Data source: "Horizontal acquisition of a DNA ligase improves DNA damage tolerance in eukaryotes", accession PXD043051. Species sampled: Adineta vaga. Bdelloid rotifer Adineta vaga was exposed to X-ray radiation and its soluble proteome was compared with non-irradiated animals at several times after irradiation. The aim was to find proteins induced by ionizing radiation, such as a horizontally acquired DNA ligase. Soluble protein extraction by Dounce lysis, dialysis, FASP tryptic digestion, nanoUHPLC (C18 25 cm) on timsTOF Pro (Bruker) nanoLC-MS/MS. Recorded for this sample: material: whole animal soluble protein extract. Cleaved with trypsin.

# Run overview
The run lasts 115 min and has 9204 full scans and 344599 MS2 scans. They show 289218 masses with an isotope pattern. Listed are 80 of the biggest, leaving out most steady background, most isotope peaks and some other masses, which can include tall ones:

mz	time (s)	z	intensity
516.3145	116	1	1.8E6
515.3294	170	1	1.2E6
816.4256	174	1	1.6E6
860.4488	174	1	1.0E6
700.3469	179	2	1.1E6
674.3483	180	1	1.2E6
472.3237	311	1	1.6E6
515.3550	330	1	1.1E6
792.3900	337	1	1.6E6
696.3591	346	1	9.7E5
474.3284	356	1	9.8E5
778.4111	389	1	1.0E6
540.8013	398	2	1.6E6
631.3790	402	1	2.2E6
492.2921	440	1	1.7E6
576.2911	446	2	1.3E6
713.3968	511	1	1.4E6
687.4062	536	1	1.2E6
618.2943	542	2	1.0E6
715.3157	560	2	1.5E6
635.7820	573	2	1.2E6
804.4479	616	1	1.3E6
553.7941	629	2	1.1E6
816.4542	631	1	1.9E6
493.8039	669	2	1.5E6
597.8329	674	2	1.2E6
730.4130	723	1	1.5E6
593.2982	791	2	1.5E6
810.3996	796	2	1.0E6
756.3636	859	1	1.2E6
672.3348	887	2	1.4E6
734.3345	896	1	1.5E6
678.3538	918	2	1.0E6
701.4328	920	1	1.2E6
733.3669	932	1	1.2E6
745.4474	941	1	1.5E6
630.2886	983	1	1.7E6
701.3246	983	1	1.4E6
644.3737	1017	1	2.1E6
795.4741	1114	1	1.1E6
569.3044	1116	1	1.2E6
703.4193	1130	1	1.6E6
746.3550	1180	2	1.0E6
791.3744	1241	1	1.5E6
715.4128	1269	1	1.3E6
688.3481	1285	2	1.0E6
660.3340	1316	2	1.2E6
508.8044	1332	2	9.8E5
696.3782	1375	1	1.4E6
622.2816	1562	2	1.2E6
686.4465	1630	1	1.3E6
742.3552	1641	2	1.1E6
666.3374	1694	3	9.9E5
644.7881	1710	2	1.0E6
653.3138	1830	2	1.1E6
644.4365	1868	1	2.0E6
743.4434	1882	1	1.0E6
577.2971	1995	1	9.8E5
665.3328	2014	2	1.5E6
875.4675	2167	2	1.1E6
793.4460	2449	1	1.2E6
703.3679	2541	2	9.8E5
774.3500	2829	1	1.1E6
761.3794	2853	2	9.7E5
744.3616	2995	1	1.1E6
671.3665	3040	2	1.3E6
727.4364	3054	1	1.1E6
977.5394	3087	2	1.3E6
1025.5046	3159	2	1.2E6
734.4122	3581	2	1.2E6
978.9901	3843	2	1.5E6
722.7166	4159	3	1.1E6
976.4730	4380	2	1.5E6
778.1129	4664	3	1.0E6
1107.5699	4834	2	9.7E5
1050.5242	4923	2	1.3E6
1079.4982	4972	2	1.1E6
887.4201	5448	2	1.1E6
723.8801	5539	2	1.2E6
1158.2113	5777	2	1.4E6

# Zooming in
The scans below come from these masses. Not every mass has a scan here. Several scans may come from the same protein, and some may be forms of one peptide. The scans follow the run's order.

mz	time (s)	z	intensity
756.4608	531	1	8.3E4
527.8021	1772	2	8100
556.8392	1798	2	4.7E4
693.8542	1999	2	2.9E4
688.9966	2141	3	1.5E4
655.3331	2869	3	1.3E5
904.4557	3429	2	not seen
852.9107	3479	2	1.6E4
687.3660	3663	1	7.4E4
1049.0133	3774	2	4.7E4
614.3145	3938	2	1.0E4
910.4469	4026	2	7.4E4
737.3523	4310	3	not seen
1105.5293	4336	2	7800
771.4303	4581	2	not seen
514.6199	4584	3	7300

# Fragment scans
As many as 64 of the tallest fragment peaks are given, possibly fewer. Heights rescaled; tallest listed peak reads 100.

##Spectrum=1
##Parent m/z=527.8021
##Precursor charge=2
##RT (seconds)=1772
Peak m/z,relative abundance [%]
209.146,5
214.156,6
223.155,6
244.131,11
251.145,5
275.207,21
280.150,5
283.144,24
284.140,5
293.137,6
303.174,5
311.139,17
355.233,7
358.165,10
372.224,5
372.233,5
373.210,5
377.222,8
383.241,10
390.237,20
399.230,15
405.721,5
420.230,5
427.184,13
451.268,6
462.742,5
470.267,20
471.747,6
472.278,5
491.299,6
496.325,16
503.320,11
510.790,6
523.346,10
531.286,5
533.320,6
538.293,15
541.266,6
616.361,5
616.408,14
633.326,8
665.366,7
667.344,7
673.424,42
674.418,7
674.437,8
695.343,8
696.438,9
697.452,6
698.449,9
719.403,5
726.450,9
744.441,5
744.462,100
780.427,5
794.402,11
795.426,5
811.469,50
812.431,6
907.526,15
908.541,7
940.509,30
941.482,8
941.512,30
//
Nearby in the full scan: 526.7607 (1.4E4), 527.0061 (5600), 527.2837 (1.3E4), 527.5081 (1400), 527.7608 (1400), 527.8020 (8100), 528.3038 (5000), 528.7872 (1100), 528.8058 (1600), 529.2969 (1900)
Interpreted peaks: 744.462 is y_7+, 673.424 is y_6+, 283.144 is a_2+, 275.207 is y_2+, 390.237 is y_3+, 311.139 is b_2+, 907.526 is y_8+, 616.408 is y_5+, 503.320 is y_4+, 726.450 is y_7-H2O+, 355.233 is internal AGLI, 665.366 is b_6+, 373.210 is y_3-NH3+, 372.224 is y_3-H2O+
What it could be:
1) FYAGLIDKK 99%

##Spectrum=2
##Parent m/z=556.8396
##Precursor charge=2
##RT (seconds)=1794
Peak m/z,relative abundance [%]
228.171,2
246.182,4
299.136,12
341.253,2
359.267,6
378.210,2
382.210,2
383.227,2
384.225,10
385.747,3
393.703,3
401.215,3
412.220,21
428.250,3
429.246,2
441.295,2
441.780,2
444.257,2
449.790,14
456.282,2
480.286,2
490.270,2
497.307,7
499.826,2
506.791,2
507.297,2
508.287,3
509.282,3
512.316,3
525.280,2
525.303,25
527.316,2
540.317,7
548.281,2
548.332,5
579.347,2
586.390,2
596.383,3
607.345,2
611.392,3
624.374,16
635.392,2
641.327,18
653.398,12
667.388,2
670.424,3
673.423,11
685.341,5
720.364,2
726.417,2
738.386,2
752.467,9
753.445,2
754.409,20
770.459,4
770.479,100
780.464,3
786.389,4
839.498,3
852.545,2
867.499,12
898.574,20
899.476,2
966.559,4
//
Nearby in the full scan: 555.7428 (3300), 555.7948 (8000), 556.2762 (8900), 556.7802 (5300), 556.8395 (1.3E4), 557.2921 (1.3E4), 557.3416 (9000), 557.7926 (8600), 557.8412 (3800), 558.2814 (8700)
Interpreted peaks: 770.479 is y_7+, 525.303 is internal PSNIL, 412.220 is internal PSNI, 898.574 is y_8+, 754.409 is b_7+, 641.327 is b_6+, 624.374 is internal PSNILV, 449.790 is y_8++, 299.136 is internal PSN, 867.499 is b_8+, 673.423 is y_6+, 752.467 is y_7-H2O+, 359.267 is y_3+, 548.332 is precursor-NH3++, 246.182 is y_2+, 966.559 is b_9+, 428.250 is internal SNIL, 509.282 is b_5-H2O+, 385.747 is y_7++, 839.498 is a_8+, 753.445 is y_7-NH3+, 586.390 is y_5+, 726.417 is a_7+, 341.253 is y_3-H2O+, 228.171 is y_2-H2O+
What it could be:
1) DVKPSNILVK 99%

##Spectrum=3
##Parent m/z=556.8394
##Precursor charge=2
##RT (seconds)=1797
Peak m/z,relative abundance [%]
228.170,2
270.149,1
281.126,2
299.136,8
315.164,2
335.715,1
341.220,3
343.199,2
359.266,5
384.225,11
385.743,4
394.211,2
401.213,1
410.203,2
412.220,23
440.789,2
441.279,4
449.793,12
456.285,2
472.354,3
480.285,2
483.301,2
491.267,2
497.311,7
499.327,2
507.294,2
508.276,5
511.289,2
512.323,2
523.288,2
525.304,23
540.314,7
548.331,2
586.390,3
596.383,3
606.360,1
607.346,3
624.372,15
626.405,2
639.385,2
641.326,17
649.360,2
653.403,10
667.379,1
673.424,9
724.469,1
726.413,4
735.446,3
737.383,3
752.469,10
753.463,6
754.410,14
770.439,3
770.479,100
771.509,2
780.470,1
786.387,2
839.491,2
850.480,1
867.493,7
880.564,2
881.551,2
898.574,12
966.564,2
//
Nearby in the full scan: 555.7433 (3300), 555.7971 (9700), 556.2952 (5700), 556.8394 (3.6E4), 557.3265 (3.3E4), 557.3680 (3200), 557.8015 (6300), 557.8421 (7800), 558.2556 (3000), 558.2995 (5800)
Same precursor as scan 2 and at about the same time. Recurring here: scan 2's b_9+, y_3+, y_5+, y_6+, y_7+, y_7++, y_8+ and y_8++.
Interpreted peaks: 770.479 is y_7+, 525.304 is internal PSNIL, 412.220 is internal PSNI, 641.326 is b_6+, 624.372 is internal PSNILV, 754.410 is b_7+, 449.793 is y_8++, 898.574 is y_8+, 752.469 is y_7-H2O+, 673.424 is y_6+, 299.136 is internal PSN, 867.493 is b_8+, 359.266 is y_3+, 385.743 is y_7++, 726.413 is a_7+, 441.279 is y_8-NH3++, 586.390 is y_5+, 472.354 is y_4+, 737.383 is b_7-NH3+, 341.220 is internal NIL, 966.564 is b_9+, 881.551 is y_8-NH3+, 281.126 is internal PSN-H2O, 315.164 is internal SNI, 499.327 is y_9++, 548.331 is precursor-NH3++, 228.170 is y_2-H2O+, 880.564 is y_8-H2O+, 440.789 is y_8-H2O++, 343.199 is b_3+
What it could be:
1) DVKPSNILVK 99%

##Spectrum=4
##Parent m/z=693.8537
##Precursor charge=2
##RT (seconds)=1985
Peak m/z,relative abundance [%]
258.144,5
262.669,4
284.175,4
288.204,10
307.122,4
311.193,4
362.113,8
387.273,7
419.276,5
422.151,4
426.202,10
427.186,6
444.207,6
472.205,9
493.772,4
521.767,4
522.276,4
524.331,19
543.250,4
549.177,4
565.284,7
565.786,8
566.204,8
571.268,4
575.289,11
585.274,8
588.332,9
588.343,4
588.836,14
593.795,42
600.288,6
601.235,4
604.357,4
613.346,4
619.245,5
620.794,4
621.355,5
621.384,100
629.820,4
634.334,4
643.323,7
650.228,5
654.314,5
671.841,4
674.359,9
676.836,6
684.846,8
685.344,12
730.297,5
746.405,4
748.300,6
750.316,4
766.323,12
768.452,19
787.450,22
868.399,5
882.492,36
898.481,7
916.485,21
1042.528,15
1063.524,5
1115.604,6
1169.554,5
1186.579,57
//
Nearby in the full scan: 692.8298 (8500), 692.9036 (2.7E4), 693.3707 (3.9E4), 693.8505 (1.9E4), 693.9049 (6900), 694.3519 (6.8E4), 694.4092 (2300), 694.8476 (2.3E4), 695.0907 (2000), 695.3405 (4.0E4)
Interpreted peaks: 621.384 is y_5+, 1186.579 is y_10+, 593.795 is y_10++, 882.492 is y_7+, 768.452 is y_6+, 524.331 is y_4+, 1042.528 is y_8+, 685.344 is precursor-NH3++, 766.323 is b_7+, 288.204 is y_2+, 684.846 is precursor-H2O++, 565.786 is y_9++ iso1, 362.113 is internal SC(cam)N, 585.274 is y_10-NH3++, 387.273 is y_3+, 643.323 is y_11++, 565.284 is y_9++, 748.300 is b_7-H2O+, 619.245 is b_6+, 258.144 is b_3+, 1169.554 is y_10-NH3+, 601.235 is b_6-H2O+, 604.357 is y_5-NH3+, 521.767 is y_8++, 422.151 is internal C(cam)NF
What it could be:
1) TVGSC(cam)NFPHVIR 99%

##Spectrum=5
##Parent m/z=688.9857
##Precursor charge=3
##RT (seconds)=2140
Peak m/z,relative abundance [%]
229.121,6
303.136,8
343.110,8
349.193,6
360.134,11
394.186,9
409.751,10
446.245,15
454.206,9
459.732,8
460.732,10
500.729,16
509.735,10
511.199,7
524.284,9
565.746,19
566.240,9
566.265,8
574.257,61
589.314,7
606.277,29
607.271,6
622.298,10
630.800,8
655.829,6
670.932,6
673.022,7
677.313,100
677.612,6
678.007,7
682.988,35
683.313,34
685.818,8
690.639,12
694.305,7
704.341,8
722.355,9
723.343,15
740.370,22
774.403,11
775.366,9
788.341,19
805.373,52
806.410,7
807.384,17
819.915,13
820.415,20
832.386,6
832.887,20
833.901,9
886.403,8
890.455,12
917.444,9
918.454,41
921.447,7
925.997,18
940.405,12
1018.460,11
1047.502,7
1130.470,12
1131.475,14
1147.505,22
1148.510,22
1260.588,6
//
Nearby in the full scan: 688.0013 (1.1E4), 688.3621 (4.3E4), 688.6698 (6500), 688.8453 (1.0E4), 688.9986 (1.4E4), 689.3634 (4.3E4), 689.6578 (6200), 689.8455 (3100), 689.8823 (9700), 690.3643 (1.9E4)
Interpreted peaks: -
What it could be: no peptide assigned

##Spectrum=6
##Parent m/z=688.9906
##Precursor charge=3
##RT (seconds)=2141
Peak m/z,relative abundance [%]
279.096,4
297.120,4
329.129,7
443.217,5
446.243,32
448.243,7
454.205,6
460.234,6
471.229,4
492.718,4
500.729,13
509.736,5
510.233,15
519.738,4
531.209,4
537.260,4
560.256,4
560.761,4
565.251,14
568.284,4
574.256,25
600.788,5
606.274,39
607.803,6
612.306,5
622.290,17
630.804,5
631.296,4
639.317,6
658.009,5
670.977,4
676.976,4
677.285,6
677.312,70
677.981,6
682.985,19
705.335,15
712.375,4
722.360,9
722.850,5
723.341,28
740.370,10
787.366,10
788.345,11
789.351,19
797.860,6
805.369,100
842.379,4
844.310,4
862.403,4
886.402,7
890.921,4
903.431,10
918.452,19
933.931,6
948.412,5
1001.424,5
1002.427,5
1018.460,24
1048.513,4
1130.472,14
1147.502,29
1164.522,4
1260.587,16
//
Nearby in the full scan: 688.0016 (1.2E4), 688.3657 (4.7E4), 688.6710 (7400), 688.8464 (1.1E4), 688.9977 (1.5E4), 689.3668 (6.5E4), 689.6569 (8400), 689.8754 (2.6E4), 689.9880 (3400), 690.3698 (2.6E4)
Interpreted peaks: -
What it could be: unknown

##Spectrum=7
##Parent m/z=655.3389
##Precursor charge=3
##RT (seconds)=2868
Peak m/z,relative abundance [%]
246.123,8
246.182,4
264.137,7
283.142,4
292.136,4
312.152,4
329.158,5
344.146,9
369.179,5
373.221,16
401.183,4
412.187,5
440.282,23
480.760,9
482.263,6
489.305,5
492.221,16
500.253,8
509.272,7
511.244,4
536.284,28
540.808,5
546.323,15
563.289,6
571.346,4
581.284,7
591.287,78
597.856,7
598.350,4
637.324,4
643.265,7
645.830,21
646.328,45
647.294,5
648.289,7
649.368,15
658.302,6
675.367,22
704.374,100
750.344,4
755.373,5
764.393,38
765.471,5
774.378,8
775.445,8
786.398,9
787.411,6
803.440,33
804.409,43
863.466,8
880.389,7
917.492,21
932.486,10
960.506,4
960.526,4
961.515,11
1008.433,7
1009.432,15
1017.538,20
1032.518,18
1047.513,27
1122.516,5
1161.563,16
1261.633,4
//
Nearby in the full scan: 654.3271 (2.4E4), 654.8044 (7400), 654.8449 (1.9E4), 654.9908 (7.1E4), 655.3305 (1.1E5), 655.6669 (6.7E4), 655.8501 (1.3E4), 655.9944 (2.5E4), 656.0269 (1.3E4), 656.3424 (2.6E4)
Interpreted peaks: 704.374 is b_6+, 591.287 is b_5+, 804.409 is y_7+, 803.440 is b_7+, 1047.513 is b_9+, 675.367 is y_6+, 917.492 is y_8+, 1032.518 is y_9+, 492.221 is b_4+, 1161.563 is y_10+, 546.323 is y_5+, 932.486 is b_8+, 344.146 is internal VED, 786.398 is y_7-H2O+, 775.445 is a_7+, 581.284 is y_10++, 563.289 is a_5+, 489.305 is y_4+, 329.158 is b_3+, 246.182 is y_2+
What it could be:
1) RGDYVLVEDIEEGDKVK 99%

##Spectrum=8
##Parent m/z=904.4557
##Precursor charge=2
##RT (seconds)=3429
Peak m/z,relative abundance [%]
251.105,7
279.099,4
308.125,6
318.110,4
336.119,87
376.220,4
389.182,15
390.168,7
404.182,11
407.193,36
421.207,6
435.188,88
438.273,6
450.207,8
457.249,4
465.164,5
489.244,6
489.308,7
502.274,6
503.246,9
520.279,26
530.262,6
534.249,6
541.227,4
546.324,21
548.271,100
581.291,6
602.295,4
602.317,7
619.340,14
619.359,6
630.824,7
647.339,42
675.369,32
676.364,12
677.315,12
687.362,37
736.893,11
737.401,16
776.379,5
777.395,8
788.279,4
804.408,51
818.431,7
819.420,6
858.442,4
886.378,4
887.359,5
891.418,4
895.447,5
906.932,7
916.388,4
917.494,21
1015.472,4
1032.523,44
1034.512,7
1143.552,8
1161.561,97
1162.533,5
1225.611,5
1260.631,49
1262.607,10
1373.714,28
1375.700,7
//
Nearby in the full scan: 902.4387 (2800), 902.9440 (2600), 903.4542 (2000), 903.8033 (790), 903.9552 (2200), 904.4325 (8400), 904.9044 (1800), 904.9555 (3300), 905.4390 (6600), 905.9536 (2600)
Compared with scan 7, the neutral mass is about 156.10 Da lighter. The peaks in common include that scan's y_4+, y_5+, y_6+, y_7+, y_8+, y_9+, y_10+ and y_10++. Shifted by that mass: that scan's b_4+ to 336.119 (b_3+ here), b_5+ to 435.188 (b_4+ here), b_6+ to 548.271 (b_5+ here), b_7+ to 647.339 (b_6+ here), b_8+ to 776.379 (b_7+ here).
Interpreted peaks: 548.271 is b_5+, 1161.561 is y_10+, 435.188 is b_4+, 336.119 is b_3+, 804.408 is y_7+, 1260.631 is y_11+, 1032.523 is y_9+, 647.339 is b_6+, 687.362 is y_12++, 407.193 is a_4+, 675.369 is y_6+, 1373.714 is y_12+, 520.279 is a_5+, 546.324 is y_5+, 917.494 is y_8+, 619.340 is a_6+, 736.893 is y_13++, 1143.552 is y_10-H2O+, 489.308 is y_4+, 630.824 is y_11++, 251.105 is internal DY-CO, 818.431 is y_14++, 581.291 is y_10++, 308.125 is a_3+, 530.262 is b_5-H2O+, 895.447 is precursor-H2O++, 776.379 is b_7+, 318.110 is b_3-H2O+, 891.418 is b_8+, 376.220 is internal YVL, 279.099 is internal DY
What it could be:
1) GDYVLVEDIEEGDKVK 99%

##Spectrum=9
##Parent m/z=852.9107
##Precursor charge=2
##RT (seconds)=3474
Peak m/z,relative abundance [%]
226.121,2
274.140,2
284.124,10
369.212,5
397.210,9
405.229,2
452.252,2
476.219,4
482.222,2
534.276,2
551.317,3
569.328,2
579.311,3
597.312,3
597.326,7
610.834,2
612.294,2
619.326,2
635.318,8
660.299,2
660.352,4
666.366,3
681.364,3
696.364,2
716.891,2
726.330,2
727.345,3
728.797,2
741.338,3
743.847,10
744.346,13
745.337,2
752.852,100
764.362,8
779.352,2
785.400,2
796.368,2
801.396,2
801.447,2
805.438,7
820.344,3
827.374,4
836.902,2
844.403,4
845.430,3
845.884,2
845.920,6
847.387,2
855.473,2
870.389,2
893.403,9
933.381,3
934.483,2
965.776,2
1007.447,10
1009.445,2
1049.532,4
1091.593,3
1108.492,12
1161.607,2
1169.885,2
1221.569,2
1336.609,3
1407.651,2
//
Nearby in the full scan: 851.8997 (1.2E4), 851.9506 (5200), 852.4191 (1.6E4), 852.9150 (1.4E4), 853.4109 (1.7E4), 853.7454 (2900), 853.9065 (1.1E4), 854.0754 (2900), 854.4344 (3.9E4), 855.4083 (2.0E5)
Interpreted peaks: 752.852 is y_13++, 744.346 is y_13-NH3++, 1108.492 is y_9+, 284.124 is internal PAD, 743.847 is y_13-H2O++, 1007.447 is y_8+, 397.210 is internal LPAD, 597.326 is b_6+, 369.212 is b_4+, 844.403 is precursor-NH3++, 1336.609 is y_11+, 579.311 is b_6-H2O+, 569.328 is a_6+, 534.276 is y_4+, 405.229 is y_3+, 1407.651 is y_12+, 1221.569 is y_10+, 785.400 is b_8+, 660.299 is y_11-NH3++
What it could be:
1) SLPADITSE(cam)EAEMVR 35%
2) SLPADITSEE(cam)AEMVR 35%
The site of the modification is ambiguous.

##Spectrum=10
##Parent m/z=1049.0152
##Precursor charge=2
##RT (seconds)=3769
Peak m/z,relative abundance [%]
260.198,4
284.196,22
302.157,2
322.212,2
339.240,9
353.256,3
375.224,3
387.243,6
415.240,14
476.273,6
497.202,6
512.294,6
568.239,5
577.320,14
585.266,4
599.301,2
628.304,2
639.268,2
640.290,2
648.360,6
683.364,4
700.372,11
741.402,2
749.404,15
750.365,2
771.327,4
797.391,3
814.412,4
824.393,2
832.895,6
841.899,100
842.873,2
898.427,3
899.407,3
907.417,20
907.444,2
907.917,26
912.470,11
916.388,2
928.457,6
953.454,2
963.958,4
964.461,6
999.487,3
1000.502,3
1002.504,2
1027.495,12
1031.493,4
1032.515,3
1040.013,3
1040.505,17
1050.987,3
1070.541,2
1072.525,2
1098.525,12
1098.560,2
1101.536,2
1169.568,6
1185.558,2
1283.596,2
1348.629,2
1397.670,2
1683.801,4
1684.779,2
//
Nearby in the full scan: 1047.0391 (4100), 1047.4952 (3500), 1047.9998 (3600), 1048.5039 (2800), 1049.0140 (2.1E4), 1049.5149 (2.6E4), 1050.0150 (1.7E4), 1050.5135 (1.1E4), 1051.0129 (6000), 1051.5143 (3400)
Interpreted peaks: 841.899 is y_16++, 907.917 is y_17++ iso1, 284.196 is b_3+, 907.417 is y_17++, 1040.505 is precursor-NH3++, 749.404 is y_7+, 415.240 is b_4+, 577.320 is y_5+, 1098.525 is y_10+, 1027.495 is y_9+, 912.470 is y_8+, 700.372 is b_7+, 648.360 is y_6+, 387.243 is a_4+, 832.895 is y_16-H2O++, 476.273 is y_4+, 512.294 is b_5+, 1169.568 is y_11+, 964.461 is y_18++ iso1, 928.457 is b_9+, 963.958 is y_18++, 585.266 is internal PSTNNA, 814.412 is b_8+, 260.198 is y_2+, 999.487 is b_10+, 797.391 is b_8-NH3+, 375.224 is y_3+, 1040.013 is precursor-H2O++, 1070.541 is b_11+, 1348.629 is b_13+, 1283.596 is y_12+, 1185.558 is b_12+, 1397.670 is y_13+
What it could be:
1) LGLMPSTNNAADYTATTDLK 99%

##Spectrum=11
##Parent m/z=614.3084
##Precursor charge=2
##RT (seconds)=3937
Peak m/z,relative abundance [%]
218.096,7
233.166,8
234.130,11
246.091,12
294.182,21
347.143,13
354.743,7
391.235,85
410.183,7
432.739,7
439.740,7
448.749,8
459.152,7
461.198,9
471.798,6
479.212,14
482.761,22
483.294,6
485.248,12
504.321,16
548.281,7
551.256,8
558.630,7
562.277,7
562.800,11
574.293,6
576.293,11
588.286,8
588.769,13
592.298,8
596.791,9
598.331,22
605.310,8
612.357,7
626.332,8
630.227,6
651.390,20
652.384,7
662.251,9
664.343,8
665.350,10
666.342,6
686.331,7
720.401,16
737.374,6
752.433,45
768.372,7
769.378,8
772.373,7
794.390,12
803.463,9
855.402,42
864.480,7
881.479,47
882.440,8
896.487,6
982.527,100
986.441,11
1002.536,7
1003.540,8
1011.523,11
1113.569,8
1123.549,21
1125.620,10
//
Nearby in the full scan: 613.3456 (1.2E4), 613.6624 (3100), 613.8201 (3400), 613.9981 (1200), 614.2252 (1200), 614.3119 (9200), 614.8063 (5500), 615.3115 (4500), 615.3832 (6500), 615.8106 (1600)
Interpreted peaks: 982.527 is y_8+, 391.235 is y_3+, 881.479 is y_7+, 752.433 is y_6+, 482.761 is y_8-H2O++, 294.182 is y_2+, 651.390 is y_5+, 504.321 is y_4+, 479.212 is internal TETF, 347.143 is b_3+, 246.091 is b_2+, 605.310 is precursor-H2O++, 1113.569 is y_9+, 548.281 is y_9-H2O++, 459.152 is b_4-NH3+, 218.096 is a_2+
What it could be:
1) NMTETFLPFK 99%

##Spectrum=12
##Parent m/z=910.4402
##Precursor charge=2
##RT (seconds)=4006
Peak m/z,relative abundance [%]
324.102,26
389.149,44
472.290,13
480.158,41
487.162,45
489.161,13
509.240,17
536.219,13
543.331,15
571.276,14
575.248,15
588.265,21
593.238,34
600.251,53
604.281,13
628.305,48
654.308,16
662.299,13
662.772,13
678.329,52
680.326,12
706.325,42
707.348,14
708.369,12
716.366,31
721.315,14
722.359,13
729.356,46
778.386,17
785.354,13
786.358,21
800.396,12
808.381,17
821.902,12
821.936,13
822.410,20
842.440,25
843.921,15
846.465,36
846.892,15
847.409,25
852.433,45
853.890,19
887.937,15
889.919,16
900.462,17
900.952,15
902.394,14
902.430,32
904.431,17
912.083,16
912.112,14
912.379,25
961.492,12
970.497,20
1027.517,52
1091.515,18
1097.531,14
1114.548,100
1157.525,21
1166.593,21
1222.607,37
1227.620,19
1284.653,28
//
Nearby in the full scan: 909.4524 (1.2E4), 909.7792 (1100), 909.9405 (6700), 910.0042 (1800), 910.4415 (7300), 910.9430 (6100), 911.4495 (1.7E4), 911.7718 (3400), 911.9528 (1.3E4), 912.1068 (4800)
Interpreted peaks: 1114.548 is y_11+, 1027.517 is y_10+, 678.329 is a_6+, 628.305 is y_6+, 729.356 is y_7+, 389.149 is b_3+, 706.325 is b_6+, 480.158 is internal C(cam)DFG, 593.238 is b_5+, 716.366 is y_14++, 1284.653 is y_13+, 842.440 is y_8+, 970.497 is y_9+, 853.890 is y_16++, 1091.515 is b_10+, 1097.531 is y_11-NH3+, 536.219 is b_4+
What it could be:
1) IC(cam)DFGISGQLTNSVAHT 99%

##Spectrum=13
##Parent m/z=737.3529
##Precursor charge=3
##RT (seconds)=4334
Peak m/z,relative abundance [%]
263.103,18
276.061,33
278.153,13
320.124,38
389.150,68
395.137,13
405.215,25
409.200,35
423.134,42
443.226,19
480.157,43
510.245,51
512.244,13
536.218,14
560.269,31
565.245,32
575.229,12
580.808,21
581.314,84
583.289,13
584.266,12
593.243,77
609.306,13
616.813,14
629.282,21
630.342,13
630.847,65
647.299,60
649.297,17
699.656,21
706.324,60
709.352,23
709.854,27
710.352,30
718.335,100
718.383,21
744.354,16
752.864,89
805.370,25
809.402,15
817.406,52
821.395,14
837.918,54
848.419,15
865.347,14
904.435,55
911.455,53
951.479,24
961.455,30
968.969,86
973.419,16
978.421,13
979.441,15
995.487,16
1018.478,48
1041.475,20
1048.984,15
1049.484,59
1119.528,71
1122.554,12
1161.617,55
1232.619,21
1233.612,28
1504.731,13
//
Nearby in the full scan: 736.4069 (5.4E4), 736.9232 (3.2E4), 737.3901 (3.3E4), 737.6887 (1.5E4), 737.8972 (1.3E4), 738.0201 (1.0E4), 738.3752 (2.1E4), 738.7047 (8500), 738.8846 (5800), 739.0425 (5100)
Against scan 12, this peptide measures about 390.17 Da heavier. Shared peaks include that scan's b_3+, b_4+, b_5+ and b_6+. Moved by the same mass, divided by the ion's charge: that scan's y_6+ to 1018.478 (y_9+ here), y_7+ to 1119.528 (y_10+ here), y_8+ to 1232.619 (y_11+ here), y_11+ to 1504.731 (y_14+ here), y_14++ to 911.455 (y_17++ here).
Interpreted peaks: 718.335 is y_6+, 752.864 is y_14++, 968.969 is y_18++, 593.243 is b_5+, 1119.528 is y_10+, 389.150 is b_3+, 647.299 is y_5+, 706.324 is b_6+, 904.435 is y_8+, 837.918 is y_16++, 911.455 is y_17++, 817.406 is y_7+, 510.245 is y_4+, 1018.478 is y_9+, 480.157 is internal C(cam)DFG, 423.134 is internal C(cam)DF, 320.124 is internal DFG, 409.200 is y_3+, 565.245 is a_5+, 560.269 is y_10++, 710.352 is y_13++ iso2, 1233.612 is y_11+ iso1, 709.854 is y_13++ iso1, 405.215 is internal FGIS, 709.352 is y_13++, 1232.619 is y_11+, 629.282 is y_5-H2O+, 699.656 is y_19+++, 263.103 is internal DF, 744.354 is y_14-NH3++, 809.402 is y_15++, 1048.984 is y_19++, 536.218 is b_4+, 616.813 is y_11++, 278.153 is y_2+, 978.421 is b_9+, 1504.731 is y_14+, 575.229 is b_5-H2O+
What it could be:
1) IC(cam)DFGISGQLTNSVAHTMMK 99%

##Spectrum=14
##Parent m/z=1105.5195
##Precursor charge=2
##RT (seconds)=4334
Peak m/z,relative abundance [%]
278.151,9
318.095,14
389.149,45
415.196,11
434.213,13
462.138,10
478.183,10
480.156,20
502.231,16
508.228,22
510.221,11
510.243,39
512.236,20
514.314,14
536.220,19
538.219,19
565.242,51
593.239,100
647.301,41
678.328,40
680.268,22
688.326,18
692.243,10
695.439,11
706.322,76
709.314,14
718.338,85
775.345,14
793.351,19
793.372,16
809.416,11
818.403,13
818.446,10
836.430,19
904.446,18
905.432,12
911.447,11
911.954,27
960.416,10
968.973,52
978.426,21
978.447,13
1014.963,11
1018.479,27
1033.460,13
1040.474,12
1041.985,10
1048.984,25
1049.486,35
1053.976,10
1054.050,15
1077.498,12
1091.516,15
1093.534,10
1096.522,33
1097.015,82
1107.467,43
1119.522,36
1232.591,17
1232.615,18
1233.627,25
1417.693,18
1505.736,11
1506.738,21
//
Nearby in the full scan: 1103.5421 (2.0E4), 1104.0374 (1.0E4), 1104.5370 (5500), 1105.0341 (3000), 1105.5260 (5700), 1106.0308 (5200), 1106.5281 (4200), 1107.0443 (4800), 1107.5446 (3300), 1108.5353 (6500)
Same neutral mass as scan 13, in a different charge state and at about the same time. Shared peaks include scan 13's y_8+, y_9+, y_10+, y_11+, y_15++, y_17++, y_18++ and y_19++.
Interpreted peaks: 593.239 is b_5+, 718.338 is y_6+, 1097.015 is precursor-NH3++, 706.322 is b_6+, 968.973 is y_18++, 565.242 is a_5+, 389.149 is b_3+, 647.301 is y_5+, 678.328 is a_6+, 510.243 is y_4+, 1119.522 is y_10+, 1049.486 is y_19++ iso1, 1096.522 is precursor-H2O++, 1018.479 is y_9+, 1233.627 is y_11+ iso1, 1048.984 is y_19++, 978.426 is b_9+, 480.156 is internal C(cam)DFG, 793.351 is b_7+, 536.220 is b_4+, 904.446 is y_8+, 1232.615 is y_11+, 1417.693 is y_13+, 688.326 is b_6-H2O+, 1091.516 is b_10+, 775.345 is b_7-H2O+, 1040.474 is y_19-NH3++, 911.447 is y_17++, 809.416 is y_15++, 960.416 is b_9-H2O+, 278.151 is y_2+
What it could be:
1) IC(cam)DFGISGQLTNSVAHTMMK 99%

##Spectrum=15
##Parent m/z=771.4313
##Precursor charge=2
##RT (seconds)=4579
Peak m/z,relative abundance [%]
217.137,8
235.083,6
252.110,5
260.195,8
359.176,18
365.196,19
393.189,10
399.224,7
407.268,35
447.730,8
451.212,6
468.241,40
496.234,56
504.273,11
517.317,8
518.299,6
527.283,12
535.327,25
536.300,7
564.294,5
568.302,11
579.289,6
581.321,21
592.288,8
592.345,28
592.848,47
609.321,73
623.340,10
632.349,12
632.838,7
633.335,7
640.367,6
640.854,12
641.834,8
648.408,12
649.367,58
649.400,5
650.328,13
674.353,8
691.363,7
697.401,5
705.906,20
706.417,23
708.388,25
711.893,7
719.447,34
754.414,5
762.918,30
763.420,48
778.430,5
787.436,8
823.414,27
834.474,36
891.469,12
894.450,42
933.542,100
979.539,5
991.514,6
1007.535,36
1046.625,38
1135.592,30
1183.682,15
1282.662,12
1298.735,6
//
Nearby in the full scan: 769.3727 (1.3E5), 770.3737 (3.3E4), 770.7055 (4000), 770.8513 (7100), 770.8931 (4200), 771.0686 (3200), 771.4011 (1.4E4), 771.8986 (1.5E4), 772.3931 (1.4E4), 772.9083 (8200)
Interpreted peaks: 933.542 is y_8+, 609.321 is b_5+, 649.367 is y_11++, 496.234 is b_4+, 763.420 is precursor-NH3++ iso1, 894.450 is b_8+, 468.241 is a_4+, 1046.625 is y_9+, 834.474 is y_7+, 1007.535 is b_9+, 407.268 is y_3+, 719.447 is y_6+, 1135.592 is b_10+, 762.918 is precursor-NH3++, 592.345 is y_10++, 823.414 is b_7+, 708.388 is b_6+, 535.327 is y_4+, 581.321 is a_5+, 705.906 is y_12++, 365.196 is internal INH, 359.176 is b_3+, 1183.682 is y_10+, 1282.662 is b_11+, 648.408 is y_5+, 640.854 is y_11-NH3++, 504.273 is b_9++, 568.302 is b_10++, 641.834 is b_11++, 592.288 is b_5-NH3+, 217.137 is a_2+, 260.195 is y_2+, 447.730 is b_8++, 517.317 is y_4-H2O+, 399.224 is internal IVDA, 691.363 is b_6-NH3+, 518.299 is y_4-NH3+, 640.367 is y_11-H2O++, 979.539 is a_9+, 252.110 is internal NH, 697.401 is y_12-NH3++
What it could be:
1) MINHIVDALQFLK 99%

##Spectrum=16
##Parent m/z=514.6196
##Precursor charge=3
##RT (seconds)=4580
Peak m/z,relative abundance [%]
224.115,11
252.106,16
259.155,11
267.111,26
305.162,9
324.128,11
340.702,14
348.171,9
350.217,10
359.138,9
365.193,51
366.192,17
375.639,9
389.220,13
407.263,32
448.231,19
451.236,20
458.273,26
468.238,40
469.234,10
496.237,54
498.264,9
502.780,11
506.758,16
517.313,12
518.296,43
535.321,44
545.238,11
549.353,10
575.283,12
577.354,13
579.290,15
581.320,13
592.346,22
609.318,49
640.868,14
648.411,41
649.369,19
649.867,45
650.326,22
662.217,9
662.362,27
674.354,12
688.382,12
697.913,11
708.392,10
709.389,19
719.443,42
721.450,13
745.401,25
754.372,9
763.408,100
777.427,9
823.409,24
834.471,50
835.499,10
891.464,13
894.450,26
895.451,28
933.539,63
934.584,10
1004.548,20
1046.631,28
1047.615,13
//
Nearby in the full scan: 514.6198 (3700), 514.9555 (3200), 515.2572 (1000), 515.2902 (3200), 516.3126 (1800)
The same neutral mass as scan 15, at another charge and at about the same time. The peaks in common include scan 15's y_4+, y_5+, y_6+, y_7+, y_8+, y_9+, y_10++ and y_11++.
Interpreted peaks: 933.539 is y_8+, 496.237 is b_4+, 365.193 is internal INH, 834.471 is y_7+, 609.318 is b_5+, 535.321 is y_4+, 518.296 is y_4-NH3+, 719.443 is y_6+, 648.411 is y_5+, 468.238 is a_4+, 407.263 is y_3+, 1046.631 is y_9+, 895.451 is b_8+ iso1, 894.450 is b_8+, 458.273 is y_8-H2O++, 823.409 is b_7+, 592.346 is y_10++, 649.369 is y_11++, 581.320 is a_5+, 389.220 is internal LQF, 517.313 is y_4-H2O+, 708.392 is b_6+, 350.217 is internal HIV, 305.162 is b_5++
What it could be:
1) MINHIVDALQFLK 99%

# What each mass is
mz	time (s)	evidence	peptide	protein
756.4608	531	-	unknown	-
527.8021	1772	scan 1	FYAGLIDKK	mitogen-activated protein kinase kinase (A0A814N7N7)
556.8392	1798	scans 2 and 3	DVKPSNILVK	mitogen-activated protein kinase kinase (A0A814N7N7)
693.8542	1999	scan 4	TVGSC(cam)NFPHVIR	mitogen-activated protein kinase kinase (A0A814N7N7)
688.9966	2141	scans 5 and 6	unknown	-
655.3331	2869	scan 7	RGDYVLVEDIEEGDKVK	Ubiquitin carboxyl-terminal hydrolase (A0A815BPX3)
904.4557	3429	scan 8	GDYVLVEDIEEGDKVK	Ubiquitin carboxyl-terminal hydrolase (A0A815BPX3)
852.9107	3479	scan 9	SLPADITSE(cam)EAEMVR (only a guess)	mitogen-activated protein kinase kinase (A0A814N7N7), if the peptide is right
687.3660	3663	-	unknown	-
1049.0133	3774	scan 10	LGLMPSTNNAADYTATTDLK	mitogen-activated protein kinase kinase (A0A814N7N7)
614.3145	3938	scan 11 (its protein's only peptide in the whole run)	NMTETFLPFK	1-acyl-sn-glycerol-3-phosphate acyltransferase (A0A815NNC7) (rests on one peptide)
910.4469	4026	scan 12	IC(cam)DFGISGQLTNSVAHT	mitogen-activated protein kinase kinase (A0A814N7N7)
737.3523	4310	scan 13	IC(cam)DFGISGQLTNSVAHTMMK	mitogen-activated protein kinase kinase (A0A814N7N7)
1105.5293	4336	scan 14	IC(cam)DFGISGQLTNSVAHTMMK	mitogen-activated protein kinase kinase (A0A814N7N7)
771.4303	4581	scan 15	MINHIVDALQFLK	mitogen-activated protein kinase kinase (A0A814N7N7)
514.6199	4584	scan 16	MINHIVDALQFLK	mitogen-activated protein kinase kinase (A0A814N7N7)

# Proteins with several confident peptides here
- Scans 1, 2, 3, 4, 10, 12, 13, 14, 15 and 16: 7 peptides of mitogen-activated protein kinase kinase (XAT740_LOCUS17705, A0A814N7N7, Adineta ricciae). These scans cover residues 78-97, 101-121, 159-171, 179-188 and 196-215 of its 342 residues. Scan 9 may belong here too.
- Scans 7 and 8: 2 peptides of Ubiquitin carboxyl-terminal hydrolase (XAT740_LOCUS27261, A0A815BPX3, Adineta ricciae). These scans cover residues 544-560 of its 619 residues.